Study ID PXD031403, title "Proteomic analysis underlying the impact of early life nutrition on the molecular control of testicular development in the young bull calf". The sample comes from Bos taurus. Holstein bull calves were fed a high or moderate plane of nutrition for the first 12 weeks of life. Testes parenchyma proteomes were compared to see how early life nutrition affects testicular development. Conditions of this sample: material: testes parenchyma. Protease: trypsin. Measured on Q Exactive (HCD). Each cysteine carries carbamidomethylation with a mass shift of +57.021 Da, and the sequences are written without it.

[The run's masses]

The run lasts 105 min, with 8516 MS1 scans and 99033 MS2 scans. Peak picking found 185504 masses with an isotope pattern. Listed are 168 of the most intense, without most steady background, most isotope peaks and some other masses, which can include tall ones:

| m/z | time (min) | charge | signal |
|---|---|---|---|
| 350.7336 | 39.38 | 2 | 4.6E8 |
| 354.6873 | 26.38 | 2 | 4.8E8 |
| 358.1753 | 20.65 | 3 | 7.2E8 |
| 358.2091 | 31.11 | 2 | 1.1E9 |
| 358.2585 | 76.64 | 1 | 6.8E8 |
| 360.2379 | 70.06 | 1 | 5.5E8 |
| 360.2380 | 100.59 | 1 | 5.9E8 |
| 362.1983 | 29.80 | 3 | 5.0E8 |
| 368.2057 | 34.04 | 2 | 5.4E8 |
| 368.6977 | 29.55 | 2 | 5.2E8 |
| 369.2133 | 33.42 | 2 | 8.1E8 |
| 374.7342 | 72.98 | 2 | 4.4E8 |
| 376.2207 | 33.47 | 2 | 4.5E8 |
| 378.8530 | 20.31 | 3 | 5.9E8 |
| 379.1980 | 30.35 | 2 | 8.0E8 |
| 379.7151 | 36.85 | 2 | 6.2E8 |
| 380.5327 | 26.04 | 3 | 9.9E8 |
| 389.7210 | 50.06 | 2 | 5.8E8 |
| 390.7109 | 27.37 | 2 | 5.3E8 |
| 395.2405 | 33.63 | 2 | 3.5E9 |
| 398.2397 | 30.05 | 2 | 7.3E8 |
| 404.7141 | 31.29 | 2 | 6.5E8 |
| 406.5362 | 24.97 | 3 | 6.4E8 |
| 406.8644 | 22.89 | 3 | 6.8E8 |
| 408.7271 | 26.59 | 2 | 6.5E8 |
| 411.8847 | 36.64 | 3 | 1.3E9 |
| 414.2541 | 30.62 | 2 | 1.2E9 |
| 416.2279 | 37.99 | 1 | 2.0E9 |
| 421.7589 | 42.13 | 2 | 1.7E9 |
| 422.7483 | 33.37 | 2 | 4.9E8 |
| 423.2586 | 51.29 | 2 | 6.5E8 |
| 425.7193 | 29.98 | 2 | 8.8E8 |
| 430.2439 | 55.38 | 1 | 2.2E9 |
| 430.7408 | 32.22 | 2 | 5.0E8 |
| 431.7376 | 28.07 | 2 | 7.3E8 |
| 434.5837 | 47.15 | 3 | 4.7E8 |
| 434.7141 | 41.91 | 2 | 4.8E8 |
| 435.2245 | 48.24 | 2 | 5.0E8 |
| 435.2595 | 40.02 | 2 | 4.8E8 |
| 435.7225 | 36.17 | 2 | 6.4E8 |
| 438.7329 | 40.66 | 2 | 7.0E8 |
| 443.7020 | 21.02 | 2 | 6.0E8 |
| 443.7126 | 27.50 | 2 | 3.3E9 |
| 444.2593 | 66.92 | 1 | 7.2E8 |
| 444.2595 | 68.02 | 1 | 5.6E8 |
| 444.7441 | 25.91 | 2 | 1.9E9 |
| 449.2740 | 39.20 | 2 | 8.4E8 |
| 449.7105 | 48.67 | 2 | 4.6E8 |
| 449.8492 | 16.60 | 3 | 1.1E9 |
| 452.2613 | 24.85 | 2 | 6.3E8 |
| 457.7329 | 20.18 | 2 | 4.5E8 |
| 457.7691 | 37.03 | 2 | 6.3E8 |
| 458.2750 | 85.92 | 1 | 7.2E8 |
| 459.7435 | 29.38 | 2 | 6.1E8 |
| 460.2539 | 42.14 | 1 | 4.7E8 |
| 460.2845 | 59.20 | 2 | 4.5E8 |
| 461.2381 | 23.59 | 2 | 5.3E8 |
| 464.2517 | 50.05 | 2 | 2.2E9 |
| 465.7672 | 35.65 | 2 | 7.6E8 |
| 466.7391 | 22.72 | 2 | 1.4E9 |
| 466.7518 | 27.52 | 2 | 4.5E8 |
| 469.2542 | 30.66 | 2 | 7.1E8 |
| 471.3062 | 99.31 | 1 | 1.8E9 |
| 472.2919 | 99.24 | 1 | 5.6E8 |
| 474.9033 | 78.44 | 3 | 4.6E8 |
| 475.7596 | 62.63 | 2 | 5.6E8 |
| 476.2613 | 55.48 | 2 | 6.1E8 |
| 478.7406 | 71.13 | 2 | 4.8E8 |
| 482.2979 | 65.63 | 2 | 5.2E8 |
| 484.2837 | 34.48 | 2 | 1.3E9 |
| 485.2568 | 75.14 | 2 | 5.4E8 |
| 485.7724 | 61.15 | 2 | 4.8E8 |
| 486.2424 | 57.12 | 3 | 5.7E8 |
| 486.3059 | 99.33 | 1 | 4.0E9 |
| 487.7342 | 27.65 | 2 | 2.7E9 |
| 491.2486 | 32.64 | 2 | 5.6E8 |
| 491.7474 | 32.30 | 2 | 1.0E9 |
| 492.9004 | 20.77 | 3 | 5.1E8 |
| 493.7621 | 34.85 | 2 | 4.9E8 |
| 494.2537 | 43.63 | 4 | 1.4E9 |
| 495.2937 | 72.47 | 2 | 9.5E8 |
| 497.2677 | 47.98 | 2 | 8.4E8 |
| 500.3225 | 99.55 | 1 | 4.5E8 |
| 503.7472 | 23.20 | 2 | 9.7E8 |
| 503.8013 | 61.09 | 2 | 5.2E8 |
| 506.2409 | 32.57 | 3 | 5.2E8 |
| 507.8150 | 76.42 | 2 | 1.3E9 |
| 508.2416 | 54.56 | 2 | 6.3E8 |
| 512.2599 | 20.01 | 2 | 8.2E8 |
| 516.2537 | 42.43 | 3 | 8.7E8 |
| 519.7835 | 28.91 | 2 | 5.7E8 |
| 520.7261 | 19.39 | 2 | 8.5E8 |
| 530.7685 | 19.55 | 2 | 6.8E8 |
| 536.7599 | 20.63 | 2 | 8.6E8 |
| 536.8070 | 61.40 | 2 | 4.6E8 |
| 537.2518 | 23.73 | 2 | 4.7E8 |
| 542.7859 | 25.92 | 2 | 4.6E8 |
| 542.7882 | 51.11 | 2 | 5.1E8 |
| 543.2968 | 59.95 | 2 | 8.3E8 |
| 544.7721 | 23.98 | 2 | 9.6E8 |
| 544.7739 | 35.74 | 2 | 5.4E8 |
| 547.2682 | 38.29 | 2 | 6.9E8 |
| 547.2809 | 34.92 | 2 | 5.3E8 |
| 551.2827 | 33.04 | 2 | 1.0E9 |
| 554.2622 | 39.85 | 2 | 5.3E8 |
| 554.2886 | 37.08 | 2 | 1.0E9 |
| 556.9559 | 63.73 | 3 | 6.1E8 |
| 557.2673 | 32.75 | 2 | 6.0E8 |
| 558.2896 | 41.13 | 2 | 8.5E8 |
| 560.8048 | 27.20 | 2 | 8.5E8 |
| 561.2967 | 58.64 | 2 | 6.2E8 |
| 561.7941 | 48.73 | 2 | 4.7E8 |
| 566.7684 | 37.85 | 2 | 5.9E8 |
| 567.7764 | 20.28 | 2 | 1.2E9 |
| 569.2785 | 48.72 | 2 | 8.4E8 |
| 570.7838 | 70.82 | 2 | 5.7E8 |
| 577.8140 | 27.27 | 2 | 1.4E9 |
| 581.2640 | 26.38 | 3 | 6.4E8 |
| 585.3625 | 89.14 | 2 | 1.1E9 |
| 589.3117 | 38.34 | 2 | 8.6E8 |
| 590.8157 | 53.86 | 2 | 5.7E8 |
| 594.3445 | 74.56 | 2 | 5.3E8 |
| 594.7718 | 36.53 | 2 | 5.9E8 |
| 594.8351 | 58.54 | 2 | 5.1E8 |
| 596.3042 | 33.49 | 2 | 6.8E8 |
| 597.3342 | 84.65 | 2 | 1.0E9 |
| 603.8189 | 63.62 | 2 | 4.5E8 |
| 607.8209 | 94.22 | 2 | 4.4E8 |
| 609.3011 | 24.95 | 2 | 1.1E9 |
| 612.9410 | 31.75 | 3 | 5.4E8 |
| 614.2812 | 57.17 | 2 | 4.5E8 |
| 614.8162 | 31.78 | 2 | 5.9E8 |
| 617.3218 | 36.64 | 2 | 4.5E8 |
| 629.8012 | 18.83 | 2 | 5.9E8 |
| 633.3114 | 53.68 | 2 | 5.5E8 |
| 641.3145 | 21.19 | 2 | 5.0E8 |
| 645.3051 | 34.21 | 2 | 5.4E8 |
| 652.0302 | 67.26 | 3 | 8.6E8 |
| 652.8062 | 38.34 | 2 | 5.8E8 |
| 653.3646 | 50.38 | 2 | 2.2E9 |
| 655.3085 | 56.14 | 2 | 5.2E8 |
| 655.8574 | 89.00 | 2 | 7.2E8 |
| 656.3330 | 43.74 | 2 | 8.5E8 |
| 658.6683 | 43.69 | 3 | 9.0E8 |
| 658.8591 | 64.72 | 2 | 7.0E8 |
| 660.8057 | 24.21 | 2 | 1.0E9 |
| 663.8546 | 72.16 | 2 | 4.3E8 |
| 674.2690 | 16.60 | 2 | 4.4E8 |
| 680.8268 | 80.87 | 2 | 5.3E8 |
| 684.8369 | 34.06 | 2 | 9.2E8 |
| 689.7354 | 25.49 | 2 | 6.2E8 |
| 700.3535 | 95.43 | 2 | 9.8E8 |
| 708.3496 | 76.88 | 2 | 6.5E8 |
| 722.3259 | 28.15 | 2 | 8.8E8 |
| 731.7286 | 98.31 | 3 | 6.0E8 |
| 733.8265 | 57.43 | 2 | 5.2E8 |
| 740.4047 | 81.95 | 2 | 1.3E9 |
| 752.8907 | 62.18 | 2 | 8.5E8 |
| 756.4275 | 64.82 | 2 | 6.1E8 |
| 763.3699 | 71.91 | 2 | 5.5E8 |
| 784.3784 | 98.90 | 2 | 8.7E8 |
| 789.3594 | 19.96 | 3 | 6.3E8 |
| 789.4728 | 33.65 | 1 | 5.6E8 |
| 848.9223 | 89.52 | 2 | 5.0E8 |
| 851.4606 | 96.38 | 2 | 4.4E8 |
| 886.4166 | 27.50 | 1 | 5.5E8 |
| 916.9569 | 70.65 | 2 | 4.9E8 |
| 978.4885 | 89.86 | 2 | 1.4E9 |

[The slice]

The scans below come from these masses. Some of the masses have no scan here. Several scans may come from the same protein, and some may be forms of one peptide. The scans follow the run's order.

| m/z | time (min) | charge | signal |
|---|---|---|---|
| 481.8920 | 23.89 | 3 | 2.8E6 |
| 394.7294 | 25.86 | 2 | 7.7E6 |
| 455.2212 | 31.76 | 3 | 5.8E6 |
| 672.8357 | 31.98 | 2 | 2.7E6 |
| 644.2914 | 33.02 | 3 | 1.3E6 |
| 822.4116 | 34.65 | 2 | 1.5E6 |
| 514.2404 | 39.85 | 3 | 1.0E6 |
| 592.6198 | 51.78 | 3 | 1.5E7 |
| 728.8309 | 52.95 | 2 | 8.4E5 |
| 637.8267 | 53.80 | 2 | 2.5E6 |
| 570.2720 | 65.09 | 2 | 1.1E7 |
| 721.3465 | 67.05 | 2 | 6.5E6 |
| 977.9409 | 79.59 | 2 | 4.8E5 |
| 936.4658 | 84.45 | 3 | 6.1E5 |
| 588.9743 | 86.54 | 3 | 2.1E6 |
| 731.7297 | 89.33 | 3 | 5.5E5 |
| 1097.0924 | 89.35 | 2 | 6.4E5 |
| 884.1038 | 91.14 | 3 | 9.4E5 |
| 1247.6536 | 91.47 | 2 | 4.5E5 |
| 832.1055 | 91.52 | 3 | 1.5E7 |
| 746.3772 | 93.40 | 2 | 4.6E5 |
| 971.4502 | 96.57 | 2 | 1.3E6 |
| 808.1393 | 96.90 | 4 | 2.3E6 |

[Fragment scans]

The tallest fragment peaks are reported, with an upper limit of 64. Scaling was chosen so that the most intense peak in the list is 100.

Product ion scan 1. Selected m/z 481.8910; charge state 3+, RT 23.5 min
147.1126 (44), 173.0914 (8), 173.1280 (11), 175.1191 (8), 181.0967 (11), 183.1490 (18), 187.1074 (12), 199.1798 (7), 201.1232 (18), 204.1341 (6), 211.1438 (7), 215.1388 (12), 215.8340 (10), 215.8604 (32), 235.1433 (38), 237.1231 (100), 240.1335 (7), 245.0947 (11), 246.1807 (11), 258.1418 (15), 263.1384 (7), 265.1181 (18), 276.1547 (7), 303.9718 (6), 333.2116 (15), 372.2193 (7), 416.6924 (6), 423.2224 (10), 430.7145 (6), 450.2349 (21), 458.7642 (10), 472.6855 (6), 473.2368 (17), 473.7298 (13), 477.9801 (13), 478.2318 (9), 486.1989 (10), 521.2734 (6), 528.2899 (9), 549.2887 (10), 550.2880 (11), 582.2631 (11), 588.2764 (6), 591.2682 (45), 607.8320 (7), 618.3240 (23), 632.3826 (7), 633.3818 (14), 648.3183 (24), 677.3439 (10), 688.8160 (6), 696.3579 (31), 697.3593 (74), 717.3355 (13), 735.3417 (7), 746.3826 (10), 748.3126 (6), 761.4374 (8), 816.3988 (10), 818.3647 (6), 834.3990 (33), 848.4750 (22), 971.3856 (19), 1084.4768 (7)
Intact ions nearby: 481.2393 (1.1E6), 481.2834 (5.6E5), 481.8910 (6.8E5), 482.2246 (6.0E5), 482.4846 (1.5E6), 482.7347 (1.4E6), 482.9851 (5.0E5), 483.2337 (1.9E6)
Top hit: unassigned

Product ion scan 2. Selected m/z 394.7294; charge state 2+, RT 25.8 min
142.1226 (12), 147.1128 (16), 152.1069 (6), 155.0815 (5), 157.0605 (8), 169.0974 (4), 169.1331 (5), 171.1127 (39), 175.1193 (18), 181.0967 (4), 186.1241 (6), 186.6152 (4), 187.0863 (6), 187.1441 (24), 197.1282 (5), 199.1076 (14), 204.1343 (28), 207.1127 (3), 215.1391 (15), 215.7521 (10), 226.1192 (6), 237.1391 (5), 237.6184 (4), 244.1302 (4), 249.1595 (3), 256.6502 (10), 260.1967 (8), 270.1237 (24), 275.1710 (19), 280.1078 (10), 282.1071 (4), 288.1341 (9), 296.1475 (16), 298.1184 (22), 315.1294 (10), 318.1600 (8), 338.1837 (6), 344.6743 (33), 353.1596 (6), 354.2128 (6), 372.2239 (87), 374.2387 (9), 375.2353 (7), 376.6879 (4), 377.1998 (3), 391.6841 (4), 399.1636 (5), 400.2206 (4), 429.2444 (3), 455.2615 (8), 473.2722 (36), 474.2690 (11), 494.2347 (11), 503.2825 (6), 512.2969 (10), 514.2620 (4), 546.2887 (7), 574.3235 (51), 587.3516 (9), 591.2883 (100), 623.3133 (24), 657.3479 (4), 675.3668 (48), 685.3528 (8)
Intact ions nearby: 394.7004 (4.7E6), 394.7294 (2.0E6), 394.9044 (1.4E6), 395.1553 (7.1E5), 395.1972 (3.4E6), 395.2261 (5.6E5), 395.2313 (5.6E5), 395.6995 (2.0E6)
Top hit: LTAENLK
Probability correct: 0.98
Protein: Anoctamin (ANO10, F1MX70)
Peaks accounted for:
147.1128	y1
187.1441	a2
197.1282	b2-18
215.1391	b2
260.1967	y2
315.1294	internal AEN
338.1837	y6(2+)
374.2387	y3
503.2825	y4
574.3235	y5
675.3668	y6

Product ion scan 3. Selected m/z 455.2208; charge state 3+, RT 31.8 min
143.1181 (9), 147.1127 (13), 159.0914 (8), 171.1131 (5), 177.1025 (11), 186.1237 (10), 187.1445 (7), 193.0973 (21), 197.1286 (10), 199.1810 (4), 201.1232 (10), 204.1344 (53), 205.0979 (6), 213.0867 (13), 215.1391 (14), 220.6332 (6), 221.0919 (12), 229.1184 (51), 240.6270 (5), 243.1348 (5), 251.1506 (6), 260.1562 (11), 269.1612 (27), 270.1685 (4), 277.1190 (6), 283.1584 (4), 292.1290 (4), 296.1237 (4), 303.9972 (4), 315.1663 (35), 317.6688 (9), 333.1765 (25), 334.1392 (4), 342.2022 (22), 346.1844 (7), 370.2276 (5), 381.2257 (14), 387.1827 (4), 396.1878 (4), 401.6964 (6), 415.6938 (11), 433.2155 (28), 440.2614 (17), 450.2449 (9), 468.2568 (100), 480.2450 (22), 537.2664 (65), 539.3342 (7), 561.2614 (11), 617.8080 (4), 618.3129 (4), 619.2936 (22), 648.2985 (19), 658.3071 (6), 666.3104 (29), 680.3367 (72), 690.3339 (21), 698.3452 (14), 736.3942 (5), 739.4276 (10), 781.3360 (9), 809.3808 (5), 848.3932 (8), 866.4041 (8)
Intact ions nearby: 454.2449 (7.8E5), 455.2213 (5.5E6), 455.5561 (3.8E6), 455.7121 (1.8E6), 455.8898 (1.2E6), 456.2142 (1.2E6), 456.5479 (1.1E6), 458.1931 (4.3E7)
Top hit: ELRSPDEGFEGK
Probability correct: 0.99
Protein: glutamate carboxypeptidase II (FOLH1, F1MUP1)
Peaks accounted for:
147.1127	y1
177.1025	internal GF-28
186.1237	y2-18
204.1344	y2
205.0979	internal GF
213.0867	internal PD
215.1391	a2
240.6270	y4(2+)
243.1348	b2
277.1190	internal FE
283.1584	b5-18(2+)
315.1663	y3-18
333.1765	y3
334.1392	internal EGF
381.2257	b3-18
468.2568	b4-18
480.2450	y4
537.2664	y5
561.2614	y10(2+)
617.8080	y11(2+)
618.3129	y11(2+) M+1
648.2985	y6-18
666.3104	y6
680.3367	b6-18
698.3452	b6
781.3360	y7
809.3808	b7-18
866.4041	b8-18

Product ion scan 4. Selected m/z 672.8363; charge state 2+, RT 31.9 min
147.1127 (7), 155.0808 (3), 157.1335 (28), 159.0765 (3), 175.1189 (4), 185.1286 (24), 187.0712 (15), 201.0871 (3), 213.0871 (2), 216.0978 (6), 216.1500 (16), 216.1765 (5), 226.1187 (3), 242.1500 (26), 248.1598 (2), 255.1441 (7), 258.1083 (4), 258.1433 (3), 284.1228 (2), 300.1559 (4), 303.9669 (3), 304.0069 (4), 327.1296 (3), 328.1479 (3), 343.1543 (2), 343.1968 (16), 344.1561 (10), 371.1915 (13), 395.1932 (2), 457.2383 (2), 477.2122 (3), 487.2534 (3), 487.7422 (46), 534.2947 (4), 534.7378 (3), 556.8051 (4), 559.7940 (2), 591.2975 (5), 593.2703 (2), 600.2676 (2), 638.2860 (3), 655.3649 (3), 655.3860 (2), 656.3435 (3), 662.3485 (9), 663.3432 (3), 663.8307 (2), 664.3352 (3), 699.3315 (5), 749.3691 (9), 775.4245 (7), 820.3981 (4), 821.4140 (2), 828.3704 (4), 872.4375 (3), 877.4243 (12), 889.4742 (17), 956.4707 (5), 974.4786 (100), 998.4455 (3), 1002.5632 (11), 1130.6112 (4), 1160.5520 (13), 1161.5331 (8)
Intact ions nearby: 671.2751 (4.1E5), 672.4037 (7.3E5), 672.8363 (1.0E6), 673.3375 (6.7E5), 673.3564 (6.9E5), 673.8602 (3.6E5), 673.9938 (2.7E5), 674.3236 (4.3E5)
Top hit: ALGEPGASASEVEK
Probability correct: 0.99
Protein: Opioid growth factor receptor (OGFR, Q2HJD3)
Peaks accounted for:
147.1127	y1
155.0808	internal PG
157.1335	a2
159.0765	internal AS
185.1286	b2
187.0712	internal GE
216.0978	internal GAS
226.1187	internal PGA
242.1500	b3
258.1433	y2-18
284.1228	internal GEP
300.1559	internal LGE
343.1968	a4
371.1915	b4
487.7422	y10(2+)
591.2975	y5
663.8307	prec-18(2+)
664.3352	prec-18(2+) M+1
749.3691	y7
820.3981	y8
877.4243	y9
956.4707	y10-18
974.4786	y10
1160.5520	y12

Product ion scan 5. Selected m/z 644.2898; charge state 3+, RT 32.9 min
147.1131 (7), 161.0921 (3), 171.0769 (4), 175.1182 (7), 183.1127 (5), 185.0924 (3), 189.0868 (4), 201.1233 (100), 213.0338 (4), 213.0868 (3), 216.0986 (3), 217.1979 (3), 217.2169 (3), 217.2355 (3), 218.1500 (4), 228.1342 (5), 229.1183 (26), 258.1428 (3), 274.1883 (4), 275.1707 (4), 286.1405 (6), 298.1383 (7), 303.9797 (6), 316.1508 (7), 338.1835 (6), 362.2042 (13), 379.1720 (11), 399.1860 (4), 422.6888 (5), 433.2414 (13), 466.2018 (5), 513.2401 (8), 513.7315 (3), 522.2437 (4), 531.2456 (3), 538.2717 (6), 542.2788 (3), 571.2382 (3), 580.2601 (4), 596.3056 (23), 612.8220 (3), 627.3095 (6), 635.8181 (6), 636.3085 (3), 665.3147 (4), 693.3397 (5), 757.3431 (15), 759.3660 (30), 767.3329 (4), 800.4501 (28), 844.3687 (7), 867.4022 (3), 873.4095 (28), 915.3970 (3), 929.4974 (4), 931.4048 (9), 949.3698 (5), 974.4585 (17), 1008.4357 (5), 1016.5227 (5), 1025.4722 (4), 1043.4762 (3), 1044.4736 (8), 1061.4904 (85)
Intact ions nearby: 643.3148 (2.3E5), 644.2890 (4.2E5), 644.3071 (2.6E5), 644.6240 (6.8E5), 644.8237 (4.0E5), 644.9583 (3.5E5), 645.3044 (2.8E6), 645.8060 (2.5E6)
Top hit: ETENQGLDISSPGM[+15.9949]SGHR
Probability correct: 0.90
Protein: Transcription initiation factor TFIID subunit 7 (TAF7, Q2HJG8)
Peaks accounted for:
175.1182	y1
213.0868	b2-18
379.1720	y7(2+)
422.6888	y8(2+)
466.2018	y9(2+)
580.2601	y11(2+)
665.3147	y13(2+)
693.3397	y7-64
757.3431	y7
844.3687	y8
867.4022	y9-64
931.4048	y9
1044.4736	y10

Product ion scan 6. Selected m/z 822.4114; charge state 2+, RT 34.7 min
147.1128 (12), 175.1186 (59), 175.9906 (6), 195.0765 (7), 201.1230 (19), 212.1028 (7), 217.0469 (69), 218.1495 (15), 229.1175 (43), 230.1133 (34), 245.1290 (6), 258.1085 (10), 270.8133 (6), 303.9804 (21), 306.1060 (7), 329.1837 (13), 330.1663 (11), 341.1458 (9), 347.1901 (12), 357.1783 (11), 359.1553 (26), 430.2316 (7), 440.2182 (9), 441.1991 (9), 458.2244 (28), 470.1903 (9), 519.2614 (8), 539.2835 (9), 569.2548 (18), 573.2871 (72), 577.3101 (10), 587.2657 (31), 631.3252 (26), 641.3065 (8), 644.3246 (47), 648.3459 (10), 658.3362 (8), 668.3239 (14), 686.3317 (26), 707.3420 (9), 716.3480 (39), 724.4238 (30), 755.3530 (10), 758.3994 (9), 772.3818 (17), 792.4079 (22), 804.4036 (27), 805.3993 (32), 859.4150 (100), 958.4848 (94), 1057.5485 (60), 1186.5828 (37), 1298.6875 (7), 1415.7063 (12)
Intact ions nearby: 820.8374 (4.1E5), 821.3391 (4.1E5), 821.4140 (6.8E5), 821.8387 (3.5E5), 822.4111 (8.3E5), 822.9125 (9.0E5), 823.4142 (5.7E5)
Top hit: VETQEVVSQAPEEAK
Probability correct: 0.99
Protein: Opioid growth factor receptor (OGFR, Q2HJD3)
Peaks accounted for:
147.1128	y1
201.1230	a2
212.1028	internal TQ-18
218.1495	y2
229.1175	b2
230.1133	internal TQ
258.1085	internal QE
329.1837	y3-18
330.1663	b3
341.1458	internal ETQ-18
347.1901	y3
357.1783	internal QEV
359.1553	internal ETQ
430.2316	a4
440.2182	b4-18
441.1991	b4-17
458.2244	b4
569.2548	b5-18
573.2871	y5
587.2657	b5
644.3246	y6
658.3362	a6
668.3239	b6-18
686.3317	b6
755.3530	y7-17
772.3818	y7
859.4150	y8
958.4848	y9
1057.5485	y10
1186.5828	y11
1415.7063	y13

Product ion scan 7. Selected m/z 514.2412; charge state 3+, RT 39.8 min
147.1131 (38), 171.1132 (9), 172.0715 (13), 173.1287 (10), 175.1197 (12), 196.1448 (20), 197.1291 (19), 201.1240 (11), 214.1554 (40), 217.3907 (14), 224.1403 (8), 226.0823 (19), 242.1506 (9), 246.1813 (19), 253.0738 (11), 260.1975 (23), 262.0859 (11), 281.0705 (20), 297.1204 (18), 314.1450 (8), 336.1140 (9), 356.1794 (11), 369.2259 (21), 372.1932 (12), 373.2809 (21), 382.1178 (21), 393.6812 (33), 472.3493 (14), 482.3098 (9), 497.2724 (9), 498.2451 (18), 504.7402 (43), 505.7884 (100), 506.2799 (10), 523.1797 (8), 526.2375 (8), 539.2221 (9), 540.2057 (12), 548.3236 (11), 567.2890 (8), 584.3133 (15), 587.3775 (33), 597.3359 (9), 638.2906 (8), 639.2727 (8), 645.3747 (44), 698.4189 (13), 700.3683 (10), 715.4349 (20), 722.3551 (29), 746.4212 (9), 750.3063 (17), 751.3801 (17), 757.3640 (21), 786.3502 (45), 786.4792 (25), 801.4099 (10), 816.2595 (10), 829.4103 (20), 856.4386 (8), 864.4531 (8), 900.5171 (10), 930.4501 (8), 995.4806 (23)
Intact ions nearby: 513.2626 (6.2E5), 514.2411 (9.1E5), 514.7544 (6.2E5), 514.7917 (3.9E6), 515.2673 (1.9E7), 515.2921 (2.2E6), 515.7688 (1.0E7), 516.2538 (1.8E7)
Top hit: TCGNIPDLDHGDVK
Probability correct: 0.40
Protein: Complement factor H (CFH, Q28085), if the peptide is right
Peaks accounted for:
147.1131	y1
246.1813	y2
262.0859	b2
498.2451	y9(2+)
995.4806	y9

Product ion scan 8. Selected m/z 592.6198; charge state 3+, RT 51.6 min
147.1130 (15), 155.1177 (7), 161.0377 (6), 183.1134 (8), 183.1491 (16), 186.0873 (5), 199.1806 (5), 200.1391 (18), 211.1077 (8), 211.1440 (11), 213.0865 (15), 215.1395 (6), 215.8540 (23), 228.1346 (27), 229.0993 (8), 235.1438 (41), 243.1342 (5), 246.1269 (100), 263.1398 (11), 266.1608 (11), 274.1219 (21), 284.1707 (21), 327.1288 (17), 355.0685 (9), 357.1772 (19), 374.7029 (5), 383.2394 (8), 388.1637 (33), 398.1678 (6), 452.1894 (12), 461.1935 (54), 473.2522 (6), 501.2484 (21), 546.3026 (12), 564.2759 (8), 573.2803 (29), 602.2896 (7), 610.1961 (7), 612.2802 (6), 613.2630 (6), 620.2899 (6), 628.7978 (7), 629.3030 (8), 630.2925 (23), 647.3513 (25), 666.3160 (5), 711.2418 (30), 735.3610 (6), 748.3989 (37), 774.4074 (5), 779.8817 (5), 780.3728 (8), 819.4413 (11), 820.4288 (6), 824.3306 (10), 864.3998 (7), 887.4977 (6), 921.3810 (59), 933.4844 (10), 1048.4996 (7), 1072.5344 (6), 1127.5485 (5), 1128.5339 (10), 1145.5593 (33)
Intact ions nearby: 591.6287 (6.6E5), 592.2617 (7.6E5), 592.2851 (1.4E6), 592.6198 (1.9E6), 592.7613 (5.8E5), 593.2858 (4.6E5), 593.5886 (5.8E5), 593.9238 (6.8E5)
Top hit: CINLEPDNATTYVHK selected as M+1
Probability correct: 0.90
Protein: Mitochondrial import receptor subunit TOM70 (TOMM70, Q08E34)
Peaks accounted for:
147.1130	y1
186.0873	internal NA
200.1391	internal IN-28
213.0865	internal PD
215.1395	internal LE-28
228.1346	internal IN
235.1438	internal YV-28
243.1342	internal LE
246.1269	a2
263.1398	internal YV
266.1608	y2-18
274.1219	b2
284.1707	y2
327.1288	internal PDN
357.1772	internal NLE
374.7029	y6(2+)
383.2394	y3
388.1637	b3
398.1678	internal PDNA
473.2522	a4
501.2484	b4
546.3026	y4
564.2759	y10-18(2+)
573.2803	y10(2+)
612.2802	b5-18
613.2630	b5-17
628.7978	y11-18(2+)
629.3030	y11-18(2+) M+1
630.2925	b5
647.3513	y5
748.3989	y6
819.4413	y7
933.4844	y8
1048.4996	y9
1127.5485	y10-18
1128.5339	y10-17
1145.5593	y10

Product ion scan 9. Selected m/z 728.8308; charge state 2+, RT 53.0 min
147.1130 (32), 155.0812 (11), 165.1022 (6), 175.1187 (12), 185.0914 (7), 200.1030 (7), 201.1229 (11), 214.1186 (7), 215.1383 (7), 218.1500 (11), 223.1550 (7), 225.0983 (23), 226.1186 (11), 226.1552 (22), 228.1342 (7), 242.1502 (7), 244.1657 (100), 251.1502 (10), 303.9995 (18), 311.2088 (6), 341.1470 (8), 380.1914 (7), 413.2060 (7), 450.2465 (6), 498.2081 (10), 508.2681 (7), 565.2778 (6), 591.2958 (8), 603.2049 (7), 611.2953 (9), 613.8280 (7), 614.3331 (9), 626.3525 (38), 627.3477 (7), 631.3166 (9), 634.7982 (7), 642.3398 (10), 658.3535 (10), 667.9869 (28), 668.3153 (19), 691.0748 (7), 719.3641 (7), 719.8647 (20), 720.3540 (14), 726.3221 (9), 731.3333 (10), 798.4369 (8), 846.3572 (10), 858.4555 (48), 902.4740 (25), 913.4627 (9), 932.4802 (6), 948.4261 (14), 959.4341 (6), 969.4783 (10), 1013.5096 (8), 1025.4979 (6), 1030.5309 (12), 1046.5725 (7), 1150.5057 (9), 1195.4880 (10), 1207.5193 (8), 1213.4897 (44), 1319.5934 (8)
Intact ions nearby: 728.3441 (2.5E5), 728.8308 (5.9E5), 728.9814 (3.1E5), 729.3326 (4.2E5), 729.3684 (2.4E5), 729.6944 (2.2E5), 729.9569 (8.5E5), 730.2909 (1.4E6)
Top hit: HSICIN[+0.9840]GEWDPK
Probability correct: 0.99
Protein: Complement factor H (CFH, Q28085)
Peaks accounted for:
147.1130	y1
225.0983	b2
226.1552	y2-18
244.1657	y2
498.2081	b4
611.2953	b5
726.3221	b6
731.3333	y6
846.3572	y7
959.4341	y8
1195.4880	b10-18
1213.4897	b10
1319.5934	y11

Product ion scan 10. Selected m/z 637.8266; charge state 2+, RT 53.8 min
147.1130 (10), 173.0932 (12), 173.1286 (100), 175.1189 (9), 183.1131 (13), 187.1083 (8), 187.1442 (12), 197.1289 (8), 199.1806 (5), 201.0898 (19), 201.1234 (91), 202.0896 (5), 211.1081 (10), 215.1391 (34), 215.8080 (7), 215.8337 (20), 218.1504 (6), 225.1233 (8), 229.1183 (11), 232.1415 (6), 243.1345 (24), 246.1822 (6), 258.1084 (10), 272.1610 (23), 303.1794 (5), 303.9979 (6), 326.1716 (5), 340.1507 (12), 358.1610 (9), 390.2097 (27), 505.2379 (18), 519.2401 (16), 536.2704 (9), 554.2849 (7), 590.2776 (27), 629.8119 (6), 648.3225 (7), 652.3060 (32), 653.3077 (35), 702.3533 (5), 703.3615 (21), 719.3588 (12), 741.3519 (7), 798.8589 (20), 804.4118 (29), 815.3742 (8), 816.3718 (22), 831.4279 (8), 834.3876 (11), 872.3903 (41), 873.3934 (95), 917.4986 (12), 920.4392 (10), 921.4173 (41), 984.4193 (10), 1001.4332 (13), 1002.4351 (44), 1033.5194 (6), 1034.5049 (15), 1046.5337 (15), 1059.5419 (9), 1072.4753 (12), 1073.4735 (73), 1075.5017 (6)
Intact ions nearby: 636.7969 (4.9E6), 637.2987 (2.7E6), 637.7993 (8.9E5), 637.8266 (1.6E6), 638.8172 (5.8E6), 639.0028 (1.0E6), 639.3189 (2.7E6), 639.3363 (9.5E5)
Top hit: EVELTLAGDEAK
Probability correct: 0.99
Protein: A-kinase anchoring protein 1 (AKAP1, E1BMU6)
Peaks accounted for:
147.1130	y1
201.1234	a2
211.1081	b2-18
218.1504	y2
229.1183	b2
340.1507	b3-18
358.1610	b3
519.2401	y5
554.2849	b5-18
590.2776	y6
703.3615	y7
804.4118	y8
917.4986	y9
1046.5337	y10
Likely interfering peptide: SLAEGYFDSAGR, charge 2, m/z 636.80; its peaks: y1 175.1189, y2 232.1415, b3 272.1610, y3 303.1794, y4 390.2097, y5 505.2379, y6 652.3060, y7 815.3742, y8 872.3903, y9 1001.4332, y10 1072.4753

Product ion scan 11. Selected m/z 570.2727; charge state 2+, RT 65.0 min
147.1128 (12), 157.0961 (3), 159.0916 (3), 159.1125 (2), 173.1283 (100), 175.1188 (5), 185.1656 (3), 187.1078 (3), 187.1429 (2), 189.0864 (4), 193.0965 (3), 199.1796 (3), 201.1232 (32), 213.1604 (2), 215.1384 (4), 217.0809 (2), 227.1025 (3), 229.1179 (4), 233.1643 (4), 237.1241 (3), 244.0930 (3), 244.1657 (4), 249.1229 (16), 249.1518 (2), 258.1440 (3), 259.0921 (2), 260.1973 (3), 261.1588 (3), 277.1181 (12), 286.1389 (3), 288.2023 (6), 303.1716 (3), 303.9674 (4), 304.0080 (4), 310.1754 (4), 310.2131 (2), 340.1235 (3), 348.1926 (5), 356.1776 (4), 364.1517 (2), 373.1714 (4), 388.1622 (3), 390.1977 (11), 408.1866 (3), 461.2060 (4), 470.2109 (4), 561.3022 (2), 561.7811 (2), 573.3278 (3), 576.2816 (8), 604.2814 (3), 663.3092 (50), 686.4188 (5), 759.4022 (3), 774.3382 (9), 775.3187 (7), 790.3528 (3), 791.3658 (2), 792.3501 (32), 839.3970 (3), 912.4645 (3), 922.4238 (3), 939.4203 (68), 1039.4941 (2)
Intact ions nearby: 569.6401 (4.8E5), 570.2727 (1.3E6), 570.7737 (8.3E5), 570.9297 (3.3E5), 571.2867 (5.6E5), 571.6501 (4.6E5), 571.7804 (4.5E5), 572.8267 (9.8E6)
Top hit: SLFESWNEK
Probability correct: 0.99
Protein: glutamate carboxypeptidase II (FOLH1, F1MUP1)
Peaks accounted for:
147.1128	y1
159.0916	immonium W
173.1283	a2
189.0864	internal ES-28
201.1232	b2
217.0809	internal ES
233.1643	internal LF-28
244.0930	internal NE
249.1229	internal FE-28
258.1440	y2-18
261.1588	internal LF
277.1181	internal FE
348.1926	b3
364.1517	internal FES
373.1714	y3-17
388.1622	y6-17(2+)
390.1977	y3
461.2060	y7-18(2+)
470.2109	y7(2+)
576.2816	y4
663.3092	y5
774.3382	y6-18
775.3187	y6-17
792.3501	y6
939.4203	y7

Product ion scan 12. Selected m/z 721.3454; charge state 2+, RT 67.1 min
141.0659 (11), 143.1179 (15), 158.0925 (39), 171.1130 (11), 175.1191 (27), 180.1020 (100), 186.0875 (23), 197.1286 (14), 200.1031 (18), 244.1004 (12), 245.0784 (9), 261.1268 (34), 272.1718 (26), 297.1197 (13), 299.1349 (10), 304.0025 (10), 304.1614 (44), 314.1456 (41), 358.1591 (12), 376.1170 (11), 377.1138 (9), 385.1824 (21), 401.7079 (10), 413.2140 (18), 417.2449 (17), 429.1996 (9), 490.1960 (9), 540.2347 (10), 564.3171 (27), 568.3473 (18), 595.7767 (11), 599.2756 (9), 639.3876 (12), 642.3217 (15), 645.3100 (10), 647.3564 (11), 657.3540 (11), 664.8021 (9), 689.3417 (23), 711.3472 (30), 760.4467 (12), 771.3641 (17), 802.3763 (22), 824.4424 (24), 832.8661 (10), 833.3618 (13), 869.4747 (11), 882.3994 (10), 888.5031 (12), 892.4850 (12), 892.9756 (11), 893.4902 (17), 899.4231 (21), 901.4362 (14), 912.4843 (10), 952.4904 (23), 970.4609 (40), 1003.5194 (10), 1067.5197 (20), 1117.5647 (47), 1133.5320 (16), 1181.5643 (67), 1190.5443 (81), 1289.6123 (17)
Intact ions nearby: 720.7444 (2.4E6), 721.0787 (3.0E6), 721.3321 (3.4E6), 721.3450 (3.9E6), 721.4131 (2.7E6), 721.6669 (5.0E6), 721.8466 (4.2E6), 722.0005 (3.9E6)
Top hit: IM[+15.9949]NDQLM[+15.9949]FLER
Probability correct: 0.99
Protein: glutamate carboxypeptidase II (FOLH1, F1MUP1)
Peaks accounted for:
158.0925	y1-17
175.1191	y1
197.1286	b2-64
261.1268	b2
304.1614	y2
377.1138	internal M[+15.9949]ND
417.2449	y3
490.1960	b4
564.3171	y4
664.8021	y10(2+)
689.3417	prec-64(2+)
711.3472	y5
952.4904	y7
1003.5194	y8-64
1067.5197	y8
1117.5647	y9-64
1181.5643	y9

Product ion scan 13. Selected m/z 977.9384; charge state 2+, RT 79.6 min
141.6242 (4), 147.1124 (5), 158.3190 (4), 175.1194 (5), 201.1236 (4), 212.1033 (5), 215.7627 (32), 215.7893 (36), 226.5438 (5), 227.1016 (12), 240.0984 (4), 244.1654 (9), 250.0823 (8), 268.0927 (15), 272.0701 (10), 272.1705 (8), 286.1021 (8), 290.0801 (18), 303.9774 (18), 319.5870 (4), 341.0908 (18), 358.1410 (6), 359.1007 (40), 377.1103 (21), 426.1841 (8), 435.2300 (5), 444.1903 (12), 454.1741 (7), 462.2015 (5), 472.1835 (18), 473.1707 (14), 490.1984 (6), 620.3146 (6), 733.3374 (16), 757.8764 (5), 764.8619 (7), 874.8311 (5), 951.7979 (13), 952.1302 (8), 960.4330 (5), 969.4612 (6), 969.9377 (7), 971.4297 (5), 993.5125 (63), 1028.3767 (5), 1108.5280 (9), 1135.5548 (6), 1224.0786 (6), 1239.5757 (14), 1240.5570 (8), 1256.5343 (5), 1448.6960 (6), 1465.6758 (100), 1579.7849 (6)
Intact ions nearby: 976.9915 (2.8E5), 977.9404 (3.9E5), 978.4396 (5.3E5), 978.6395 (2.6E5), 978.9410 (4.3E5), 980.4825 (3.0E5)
Top hit: ECSIPEMDPYLNAYPR
Probability correct: 0.99
Protein: Complement factor H (CFH, Q28085)
Peaks accounted for:
175.1194	y1
201.1236	internal SI
227.1016	internal PE
272.0701	b2-18
272.1705	y2
290.0801	b2
358.1410	internal PEM
359.1007	b3-18
377.1103	b3
435.2300	y3
462.2015	a4
472.1835	b4-18
473.1707	internal PEMD
490.1984	b4
620.3146	y5
733.3374	y12(2+)
993.5125	y8
1108.5280	y9
1239.5757	y10
1465.6758	y12

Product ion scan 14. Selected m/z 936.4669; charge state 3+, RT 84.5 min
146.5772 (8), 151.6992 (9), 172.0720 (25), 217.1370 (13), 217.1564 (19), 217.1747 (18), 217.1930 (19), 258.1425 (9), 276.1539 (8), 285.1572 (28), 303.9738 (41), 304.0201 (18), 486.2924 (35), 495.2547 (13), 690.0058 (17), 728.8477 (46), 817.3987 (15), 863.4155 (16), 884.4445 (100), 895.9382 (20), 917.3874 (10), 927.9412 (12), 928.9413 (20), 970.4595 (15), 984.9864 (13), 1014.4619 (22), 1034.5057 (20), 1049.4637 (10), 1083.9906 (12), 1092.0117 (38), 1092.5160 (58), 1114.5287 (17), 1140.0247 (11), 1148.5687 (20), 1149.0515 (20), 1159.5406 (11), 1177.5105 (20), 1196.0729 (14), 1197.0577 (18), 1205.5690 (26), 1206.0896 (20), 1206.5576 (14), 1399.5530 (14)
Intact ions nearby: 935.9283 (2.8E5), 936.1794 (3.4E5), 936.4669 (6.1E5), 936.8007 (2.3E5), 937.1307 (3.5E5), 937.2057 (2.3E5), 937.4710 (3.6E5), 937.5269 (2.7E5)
Top hit: GNILNLN[+0.9840]GAGDPLTPGYPANEYAYRR
Probability correct: 0.90
Protein: glutamate carboxypeptidase II (FOLH1, F1MUP1)
Peaks accounted for:
172.0720	b2
285.1572	b3
495.2547	b5-17
728.8477	y12(2+)
884.4445	y15(2+)
970.4595	y17(2+)
1034.5057	y19(2+)
1092.0117	y20(2+)
1092.5160	y20(2+) M+1
1140.0247	y21-17(2+)
1148.5687	y21(2+)
1197.0577	y22-17(2+)
1205.5690	y22(2+)

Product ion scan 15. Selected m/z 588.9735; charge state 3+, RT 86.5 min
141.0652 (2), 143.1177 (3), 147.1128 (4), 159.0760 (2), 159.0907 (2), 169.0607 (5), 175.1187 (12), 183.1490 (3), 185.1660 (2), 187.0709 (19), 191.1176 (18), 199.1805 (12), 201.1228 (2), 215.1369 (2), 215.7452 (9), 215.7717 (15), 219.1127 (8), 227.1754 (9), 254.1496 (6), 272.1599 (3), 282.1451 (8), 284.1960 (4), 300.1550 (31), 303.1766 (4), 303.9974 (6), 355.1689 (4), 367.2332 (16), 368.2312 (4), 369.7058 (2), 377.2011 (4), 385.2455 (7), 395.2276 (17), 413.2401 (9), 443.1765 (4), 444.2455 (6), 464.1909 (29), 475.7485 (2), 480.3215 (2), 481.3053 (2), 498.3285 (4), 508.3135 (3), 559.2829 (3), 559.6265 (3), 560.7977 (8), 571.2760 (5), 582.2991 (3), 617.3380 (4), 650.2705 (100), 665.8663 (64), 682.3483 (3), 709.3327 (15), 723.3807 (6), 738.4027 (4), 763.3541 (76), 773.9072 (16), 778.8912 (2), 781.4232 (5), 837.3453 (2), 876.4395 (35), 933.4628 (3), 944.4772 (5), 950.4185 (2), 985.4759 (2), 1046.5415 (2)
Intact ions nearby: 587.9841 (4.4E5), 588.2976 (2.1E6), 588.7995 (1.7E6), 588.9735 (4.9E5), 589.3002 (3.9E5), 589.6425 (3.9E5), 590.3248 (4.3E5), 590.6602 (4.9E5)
Top hit: AFTDPLGLPDRPFYR
Probability correct: 0.99
Protein: glutamate carboxypeptidase II (FOLH1, F1MUP1)
Peaks accounted for:
175.1187	y1
191.1176	a2
219.1127	b2
284.1960	internal LGL
369.7058	y5(2+)
475.7485	y7(2+)
560.7977	y9(2+)
582.2991	y4
617.3380	y10(2+)
665.8663	y11(2+)
723.3807	y12(2+)
738.4027	y5
773.9072	y13(2+)
933.4628	y7-17
1046.5415	y8-17

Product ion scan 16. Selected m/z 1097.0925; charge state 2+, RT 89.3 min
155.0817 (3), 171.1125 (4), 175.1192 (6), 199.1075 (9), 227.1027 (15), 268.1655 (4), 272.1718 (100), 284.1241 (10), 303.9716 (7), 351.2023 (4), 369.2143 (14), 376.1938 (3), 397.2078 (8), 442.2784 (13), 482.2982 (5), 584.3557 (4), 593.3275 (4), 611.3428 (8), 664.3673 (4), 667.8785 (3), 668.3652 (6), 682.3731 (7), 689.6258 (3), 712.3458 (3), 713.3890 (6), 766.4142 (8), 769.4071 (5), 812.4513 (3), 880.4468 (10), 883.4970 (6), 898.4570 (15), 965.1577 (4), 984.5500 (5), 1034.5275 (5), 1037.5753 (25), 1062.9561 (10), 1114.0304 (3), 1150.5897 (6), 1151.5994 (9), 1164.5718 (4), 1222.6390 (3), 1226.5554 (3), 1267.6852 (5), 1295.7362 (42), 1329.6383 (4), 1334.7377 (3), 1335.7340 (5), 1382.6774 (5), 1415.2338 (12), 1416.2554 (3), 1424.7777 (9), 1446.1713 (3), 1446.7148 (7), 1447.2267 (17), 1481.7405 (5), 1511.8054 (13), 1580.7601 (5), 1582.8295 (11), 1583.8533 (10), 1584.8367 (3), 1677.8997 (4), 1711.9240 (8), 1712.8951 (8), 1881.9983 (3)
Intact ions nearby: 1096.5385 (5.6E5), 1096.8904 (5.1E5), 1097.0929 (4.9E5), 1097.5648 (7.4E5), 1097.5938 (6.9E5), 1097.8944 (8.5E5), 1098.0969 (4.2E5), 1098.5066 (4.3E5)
Top hit: TPLGLEASEPTLTAVEAAPGLR
Probability correct: 0.99
Protein: A-kinase anchoring protein 1 (AKAP1, E1BMU6)
Peaks accounted for:
155.0817	internal PG
171.1125	a2
175.1192	y1
199.1075	b2
227.1027	internal EP
268.1655	internal PLG
351.2023	b4-18
369.2143	b4
442.2784	y4
482.2982	b5
584.3557	y6
593.3275	b6-18
611.3428	b6
664.3673	b7-18
682.3731	b7
713.3890	y7
769.4071	b8
812.4513	y8
880.4468	b9-18
883.4970	y9
898.4570	b9
984.5500	y10
1037.5753	y21-18(2+)
1295.7362	y13
1424.7777	y14
1511.8054	y15
1582.8295	y16
1881.9983	y19

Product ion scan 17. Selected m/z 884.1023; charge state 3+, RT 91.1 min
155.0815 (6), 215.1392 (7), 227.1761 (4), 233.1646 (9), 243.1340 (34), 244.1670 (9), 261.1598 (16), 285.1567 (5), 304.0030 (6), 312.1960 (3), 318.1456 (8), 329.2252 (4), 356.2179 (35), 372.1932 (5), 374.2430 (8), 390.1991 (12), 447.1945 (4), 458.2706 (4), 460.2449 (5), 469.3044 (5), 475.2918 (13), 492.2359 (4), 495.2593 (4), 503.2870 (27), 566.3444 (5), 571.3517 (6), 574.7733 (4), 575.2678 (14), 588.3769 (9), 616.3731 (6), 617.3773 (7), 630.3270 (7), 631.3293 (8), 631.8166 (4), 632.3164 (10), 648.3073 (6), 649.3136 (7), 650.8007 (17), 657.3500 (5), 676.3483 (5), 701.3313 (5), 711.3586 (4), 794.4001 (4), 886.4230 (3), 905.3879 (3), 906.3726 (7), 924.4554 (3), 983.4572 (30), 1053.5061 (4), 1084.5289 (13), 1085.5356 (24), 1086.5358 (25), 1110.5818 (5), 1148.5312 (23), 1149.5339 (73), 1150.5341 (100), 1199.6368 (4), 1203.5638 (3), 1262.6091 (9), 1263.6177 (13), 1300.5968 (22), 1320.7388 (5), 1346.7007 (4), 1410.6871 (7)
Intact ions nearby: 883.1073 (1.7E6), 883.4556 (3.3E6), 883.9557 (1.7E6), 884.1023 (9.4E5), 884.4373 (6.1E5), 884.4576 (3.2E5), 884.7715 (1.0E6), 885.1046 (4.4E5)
Top hit: GNILNLNGAGDPLTPGYPANEYAYR
Probability correct: 0.90
Protein: glutamate carboxypeptidase II (FOLH1, F1MUP1)
Peaks accounted for:
285.1567	b3
492.2359	y8(2+)
495.2593	b5-17
650.8007	y11(2+)
701.3313	y5
886.4230	y7
983.4572	y8
1203.5638	y10
1300.5968	y11

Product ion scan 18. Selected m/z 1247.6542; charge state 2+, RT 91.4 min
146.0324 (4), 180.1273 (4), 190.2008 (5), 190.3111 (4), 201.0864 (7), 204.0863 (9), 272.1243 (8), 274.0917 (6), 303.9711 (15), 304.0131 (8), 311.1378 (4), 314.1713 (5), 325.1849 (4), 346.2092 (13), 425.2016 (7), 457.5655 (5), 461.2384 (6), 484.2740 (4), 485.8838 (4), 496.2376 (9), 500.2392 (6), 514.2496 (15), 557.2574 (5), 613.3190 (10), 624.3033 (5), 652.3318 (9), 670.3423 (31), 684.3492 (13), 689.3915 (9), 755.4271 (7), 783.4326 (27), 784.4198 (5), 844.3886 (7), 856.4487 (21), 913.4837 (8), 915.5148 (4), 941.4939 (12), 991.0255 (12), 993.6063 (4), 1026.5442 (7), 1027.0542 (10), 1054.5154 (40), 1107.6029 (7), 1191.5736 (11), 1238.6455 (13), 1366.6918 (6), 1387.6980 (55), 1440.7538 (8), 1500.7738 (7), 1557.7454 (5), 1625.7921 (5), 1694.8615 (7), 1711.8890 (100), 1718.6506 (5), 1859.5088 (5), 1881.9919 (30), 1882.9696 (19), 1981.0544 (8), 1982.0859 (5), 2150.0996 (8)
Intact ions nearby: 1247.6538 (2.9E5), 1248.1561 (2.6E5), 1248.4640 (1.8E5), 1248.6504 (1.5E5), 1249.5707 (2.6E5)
Top hit: EIAEAVGLPNIPVHPIGYYDAQK
Probability correct: 0.99
Protein: glutamate carboxypeptidase II (FOLH1, F1MUP1)
Peaks accounted for:
201.0864	internal AE
272.1243	internal AEA
314.1713	b3
325.1849	internal LPN
346.2092	y3
425.2016	b4-18
461.2384	y4
496.2376	b5-18
514.2496	b5
613.3190	b6
624.3033	y5
652.3318	b7-18
670.3423	b7
755.4271	a8
783.4326	b8
844.3886	y7
856.4487	y15(2+)
941.4939	y17(2+)
991.0255	y18(2+)
1026.5442	y19(2+)
1027.0542	y19(2+) M+1
1054.5154	y9
1107.6029	b11
1191.5736	y10
1238.6455	prec-18(2+)
1387.6980	y12
1500.7738	y13
1694.8615	y15-17
1711.8890	y15
1881.9919	y17
1981.0544	y18

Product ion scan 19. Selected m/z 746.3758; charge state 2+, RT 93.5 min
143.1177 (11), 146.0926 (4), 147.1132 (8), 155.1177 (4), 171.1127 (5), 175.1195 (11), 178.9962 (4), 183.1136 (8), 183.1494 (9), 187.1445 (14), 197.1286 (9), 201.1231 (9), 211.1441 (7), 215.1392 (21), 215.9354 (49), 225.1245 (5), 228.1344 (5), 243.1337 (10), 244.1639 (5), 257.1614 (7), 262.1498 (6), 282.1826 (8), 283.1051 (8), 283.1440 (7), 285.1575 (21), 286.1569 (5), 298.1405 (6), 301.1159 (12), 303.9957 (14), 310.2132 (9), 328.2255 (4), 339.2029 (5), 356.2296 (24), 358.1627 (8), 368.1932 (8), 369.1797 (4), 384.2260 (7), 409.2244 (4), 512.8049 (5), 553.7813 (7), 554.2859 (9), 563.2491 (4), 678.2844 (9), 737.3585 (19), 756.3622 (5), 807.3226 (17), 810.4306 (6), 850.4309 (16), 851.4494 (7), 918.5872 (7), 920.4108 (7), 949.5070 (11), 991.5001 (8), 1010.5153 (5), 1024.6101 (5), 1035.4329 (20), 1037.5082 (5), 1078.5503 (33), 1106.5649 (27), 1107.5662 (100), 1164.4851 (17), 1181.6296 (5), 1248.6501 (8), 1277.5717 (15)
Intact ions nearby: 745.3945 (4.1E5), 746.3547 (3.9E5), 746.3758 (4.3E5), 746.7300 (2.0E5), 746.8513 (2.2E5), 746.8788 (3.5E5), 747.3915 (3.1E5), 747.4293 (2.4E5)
Top hit: ENGIEVLQEAFSR
Probability correct: 0.99
Protein: DnaJ heat shock protein family (Hsp40) member C13 (DNAJC13, A0AAA9SZH0)
Peaks accounted for:
175.1195	y1
262.1498	y2
283.1051	b3-18
301.1159	b3
369.1797	y6(2+)
409.2244	y3
737.3585	y6
850.4309	y7
949.5070	y8
1078.5503	y9
1248.6501	y11
Likely interfering peptide: LTLEDLEDSWDR, charge 2, m/z 746.35; its peaks: b2 215.1392, y5 678.2844, y6 807.3226, y7 920.4108, y8 1035.4329

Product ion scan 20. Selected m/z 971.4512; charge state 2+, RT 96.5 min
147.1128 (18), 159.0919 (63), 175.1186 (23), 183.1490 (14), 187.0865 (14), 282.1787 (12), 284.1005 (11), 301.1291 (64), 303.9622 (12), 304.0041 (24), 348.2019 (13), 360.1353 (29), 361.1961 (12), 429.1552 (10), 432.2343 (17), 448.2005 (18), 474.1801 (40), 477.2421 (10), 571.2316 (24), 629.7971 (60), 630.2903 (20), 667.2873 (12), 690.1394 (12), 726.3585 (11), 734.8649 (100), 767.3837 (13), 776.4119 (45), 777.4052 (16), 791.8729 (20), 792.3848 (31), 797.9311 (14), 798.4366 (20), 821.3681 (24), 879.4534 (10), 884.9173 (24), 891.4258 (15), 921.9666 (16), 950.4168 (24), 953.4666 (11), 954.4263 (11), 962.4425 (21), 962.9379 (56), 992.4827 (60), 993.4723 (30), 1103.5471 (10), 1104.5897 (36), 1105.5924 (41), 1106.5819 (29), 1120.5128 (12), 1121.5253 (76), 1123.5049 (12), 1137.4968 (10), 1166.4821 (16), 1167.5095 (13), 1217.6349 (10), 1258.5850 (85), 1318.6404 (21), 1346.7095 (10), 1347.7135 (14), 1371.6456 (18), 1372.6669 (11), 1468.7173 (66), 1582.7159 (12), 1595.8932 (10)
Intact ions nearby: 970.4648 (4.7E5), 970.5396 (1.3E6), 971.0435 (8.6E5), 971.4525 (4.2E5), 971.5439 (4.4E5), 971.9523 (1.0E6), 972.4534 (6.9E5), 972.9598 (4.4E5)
Top hit: [+42.0106]-MWNPLHETDSASVAWR
Probability correct: 0.99
Protein: glutamate carboxypeptidase II (FOLH1, F1MUP1)
Peaks accounted for:
159.0919	immonium W
175.1186	y1
301.1291	internal WN
348.2019	internal PLH
360.1353	b2
361.1961	y2
432.2343	y3
474.1801	b3
477.2421	internal PLHE
571.2316	b4
629.7971	y11(2+)
667.2873	b5-17
726.3585	y13-17(2+)
734.8649	y13(2+)
776.4119	y7
791.8729	y14(2+)
821.3681	b6
884.9173	y15(2+)
891.4258	y8
950.4168	b7
962.4425	prec-18(2+)
962.9379	prec-17(2+)
992.4827	y9
1121.5253	y10
1166.4821	b9
1258.5850	y11
1371.6456	y12
1468.7173	y13

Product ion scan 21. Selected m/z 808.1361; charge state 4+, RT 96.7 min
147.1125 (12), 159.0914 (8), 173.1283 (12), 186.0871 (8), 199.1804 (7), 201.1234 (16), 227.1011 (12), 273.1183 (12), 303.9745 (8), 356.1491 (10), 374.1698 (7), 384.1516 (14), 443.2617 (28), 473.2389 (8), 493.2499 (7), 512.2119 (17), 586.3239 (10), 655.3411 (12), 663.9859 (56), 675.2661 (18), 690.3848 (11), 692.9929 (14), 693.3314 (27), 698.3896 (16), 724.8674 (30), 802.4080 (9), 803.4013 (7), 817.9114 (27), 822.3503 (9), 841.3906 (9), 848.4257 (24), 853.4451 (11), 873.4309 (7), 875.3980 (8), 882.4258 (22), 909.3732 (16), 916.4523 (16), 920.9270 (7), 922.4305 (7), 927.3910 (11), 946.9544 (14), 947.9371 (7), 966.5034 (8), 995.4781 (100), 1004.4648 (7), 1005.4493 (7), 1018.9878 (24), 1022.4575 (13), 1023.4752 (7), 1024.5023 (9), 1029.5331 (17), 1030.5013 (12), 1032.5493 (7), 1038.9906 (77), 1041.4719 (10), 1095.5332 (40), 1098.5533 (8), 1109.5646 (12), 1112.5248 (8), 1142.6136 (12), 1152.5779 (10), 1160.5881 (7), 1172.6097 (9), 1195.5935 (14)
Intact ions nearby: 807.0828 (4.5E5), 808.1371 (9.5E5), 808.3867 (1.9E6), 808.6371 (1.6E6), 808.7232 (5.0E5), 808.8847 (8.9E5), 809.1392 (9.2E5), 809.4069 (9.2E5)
Top hit: ESGQQYFSIISPEEWGTSRPHDFLGAYK
Probability correct: 0.90
Protein: Chromosome 3 C1orf50 homolog (C3H1orf50, A0AAA9S6E2)
Peaks accounted for:
147.1125	y1
159.0914	immonium W
173.1283	internal SI-28
186.0871	internal GQ
201.1234	internal SI
227.1011	internal PE
273.1183	internal SGQ
384.1516	b4-18
512.2119	b5-18
663.9859	y17(3+)
675.2661	b6-18
692.9929	y18(3+)
693.3314	y18(3+) M+1
698.3896	y6
724.8674	y13(2+)
817.9114	y14(2+)
822.3503	b7-18
873.4309	y15-18(2+)
882.4258	y15(2+)
909.3732	b8-18
927.3910	b8
946.9544	y16(2+)
995.4781	y17(2+)
1022.4575	b9-18
1030.5013	y9-17
1038.9906	y18(2+)
1095.5332	y19(2+)
1195.5935	y21(2+)
Likely interfering peptide: FPEVIINFPDPAQK, charge 2, m/z 807.93; its peaks: b3 374.1698, y4 443.2617, b4 473.2389, b5 586.3239, y6 655.3411, y7 802.4080, y8 916.4523, y9 1029.5331, y10 1142.6136

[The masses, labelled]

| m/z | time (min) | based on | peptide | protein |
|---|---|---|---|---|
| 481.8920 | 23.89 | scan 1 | unknown | - |
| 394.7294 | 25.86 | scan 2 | LTAENLK | ANO10 |
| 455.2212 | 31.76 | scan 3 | ELRSPDEGFEGK | FOLH1 |
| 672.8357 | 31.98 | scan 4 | ALGEPGASASEVEK | OGFR |
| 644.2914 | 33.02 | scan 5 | ETENQGLDISSPGM[+15.9949]SGHR | TAF7 |
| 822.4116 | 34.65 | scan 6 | VETQEVVSQAPEEAK | OGFR |
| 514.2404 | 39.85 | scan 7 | TCGNIPDLDHGDVK (only a guess) | CFH, if the peptide is right |
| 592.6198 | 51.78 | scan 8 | CINLEPDNATTYVHK selected as M+1 | TOMM70 |
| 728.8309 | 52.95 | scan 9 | HSICIN[+0.9840]GEWDPK | CFH |
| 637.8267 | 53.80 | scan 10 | EVELTLAGDEAK | AKAP1 |
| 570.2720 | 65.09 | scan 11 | SLFESWNEK | FOLH1 |
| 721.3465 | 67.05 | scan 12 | IM[+15.9949]NDQLM[+15.9949]FLER | FOLH1 |
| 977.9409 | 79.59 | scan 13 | ECSIPEMDPYLNAYPR | CFH |
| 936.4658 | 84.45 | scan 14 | GNILNLN[+0.9840]GAGDPLTPGYPANEYAYRR | FOLH1 |
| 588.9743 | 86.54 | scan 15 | AFTDPLGLPDRPFYR | FOLH1 |
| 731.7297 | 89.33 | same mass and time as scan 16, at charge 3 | TPLGLEASEPTLTAVEAAPGLR | AKAP1 |
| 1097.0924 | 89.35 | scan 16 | TPLGLEASEPTLTAVEAAPGLR | AKAP1 |
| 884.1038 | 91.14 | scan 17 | GNILNLNGAGDPLTPGYPANEYAYR | FOLH1 |
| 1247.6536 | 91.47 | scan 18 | EIAEAVGLPNIPVHPIGYYDAQK | FOLH1 |
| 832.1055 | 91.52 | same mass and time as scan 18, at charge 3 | EIAEAVGLPNIPVHPIGYYDAQK | FOLH1 |
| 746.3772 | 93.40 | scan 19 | ENGIEVLQEAFSR | DNAJC13 |
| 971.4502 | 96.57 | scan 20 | [+42.0106]-MWNPLHETDSASVAWR | FOLH1 |
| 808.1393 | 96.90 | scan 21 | ESGQQYFSIISPEEWGTSRPHDFLGAYK | C3H1orf50 |

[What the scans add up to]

- Scans 3, 11, 12, 14, 15, 17, 18 and 20: 8 peptides of glutamate carboxypeptidase II (FOLH1, F1MUP1). These scans cover residues 1-16, 260-308, 484-504 and 667-692 of its 754 residues.
- Scans 4 and 6: 2 peptides of Opioid growth factor receptor (OGFR, Q2HJD3). These scans cover residues 387-400 and 417-431 of its 535 residues.
- Scans 9 and 13: 2 peptides of Complement factor H (CFH, Q28085). These scans cover residues 566-581 and 788-799 of its 1236 residues. Scan 7 may belong here too.
- Scans 10 and 16: 2 peptides of A-kinase anchoring protein 1 (AKAP1, E1BMU6). These scans cover residues 119-130 and 334-355 of its 843 residues.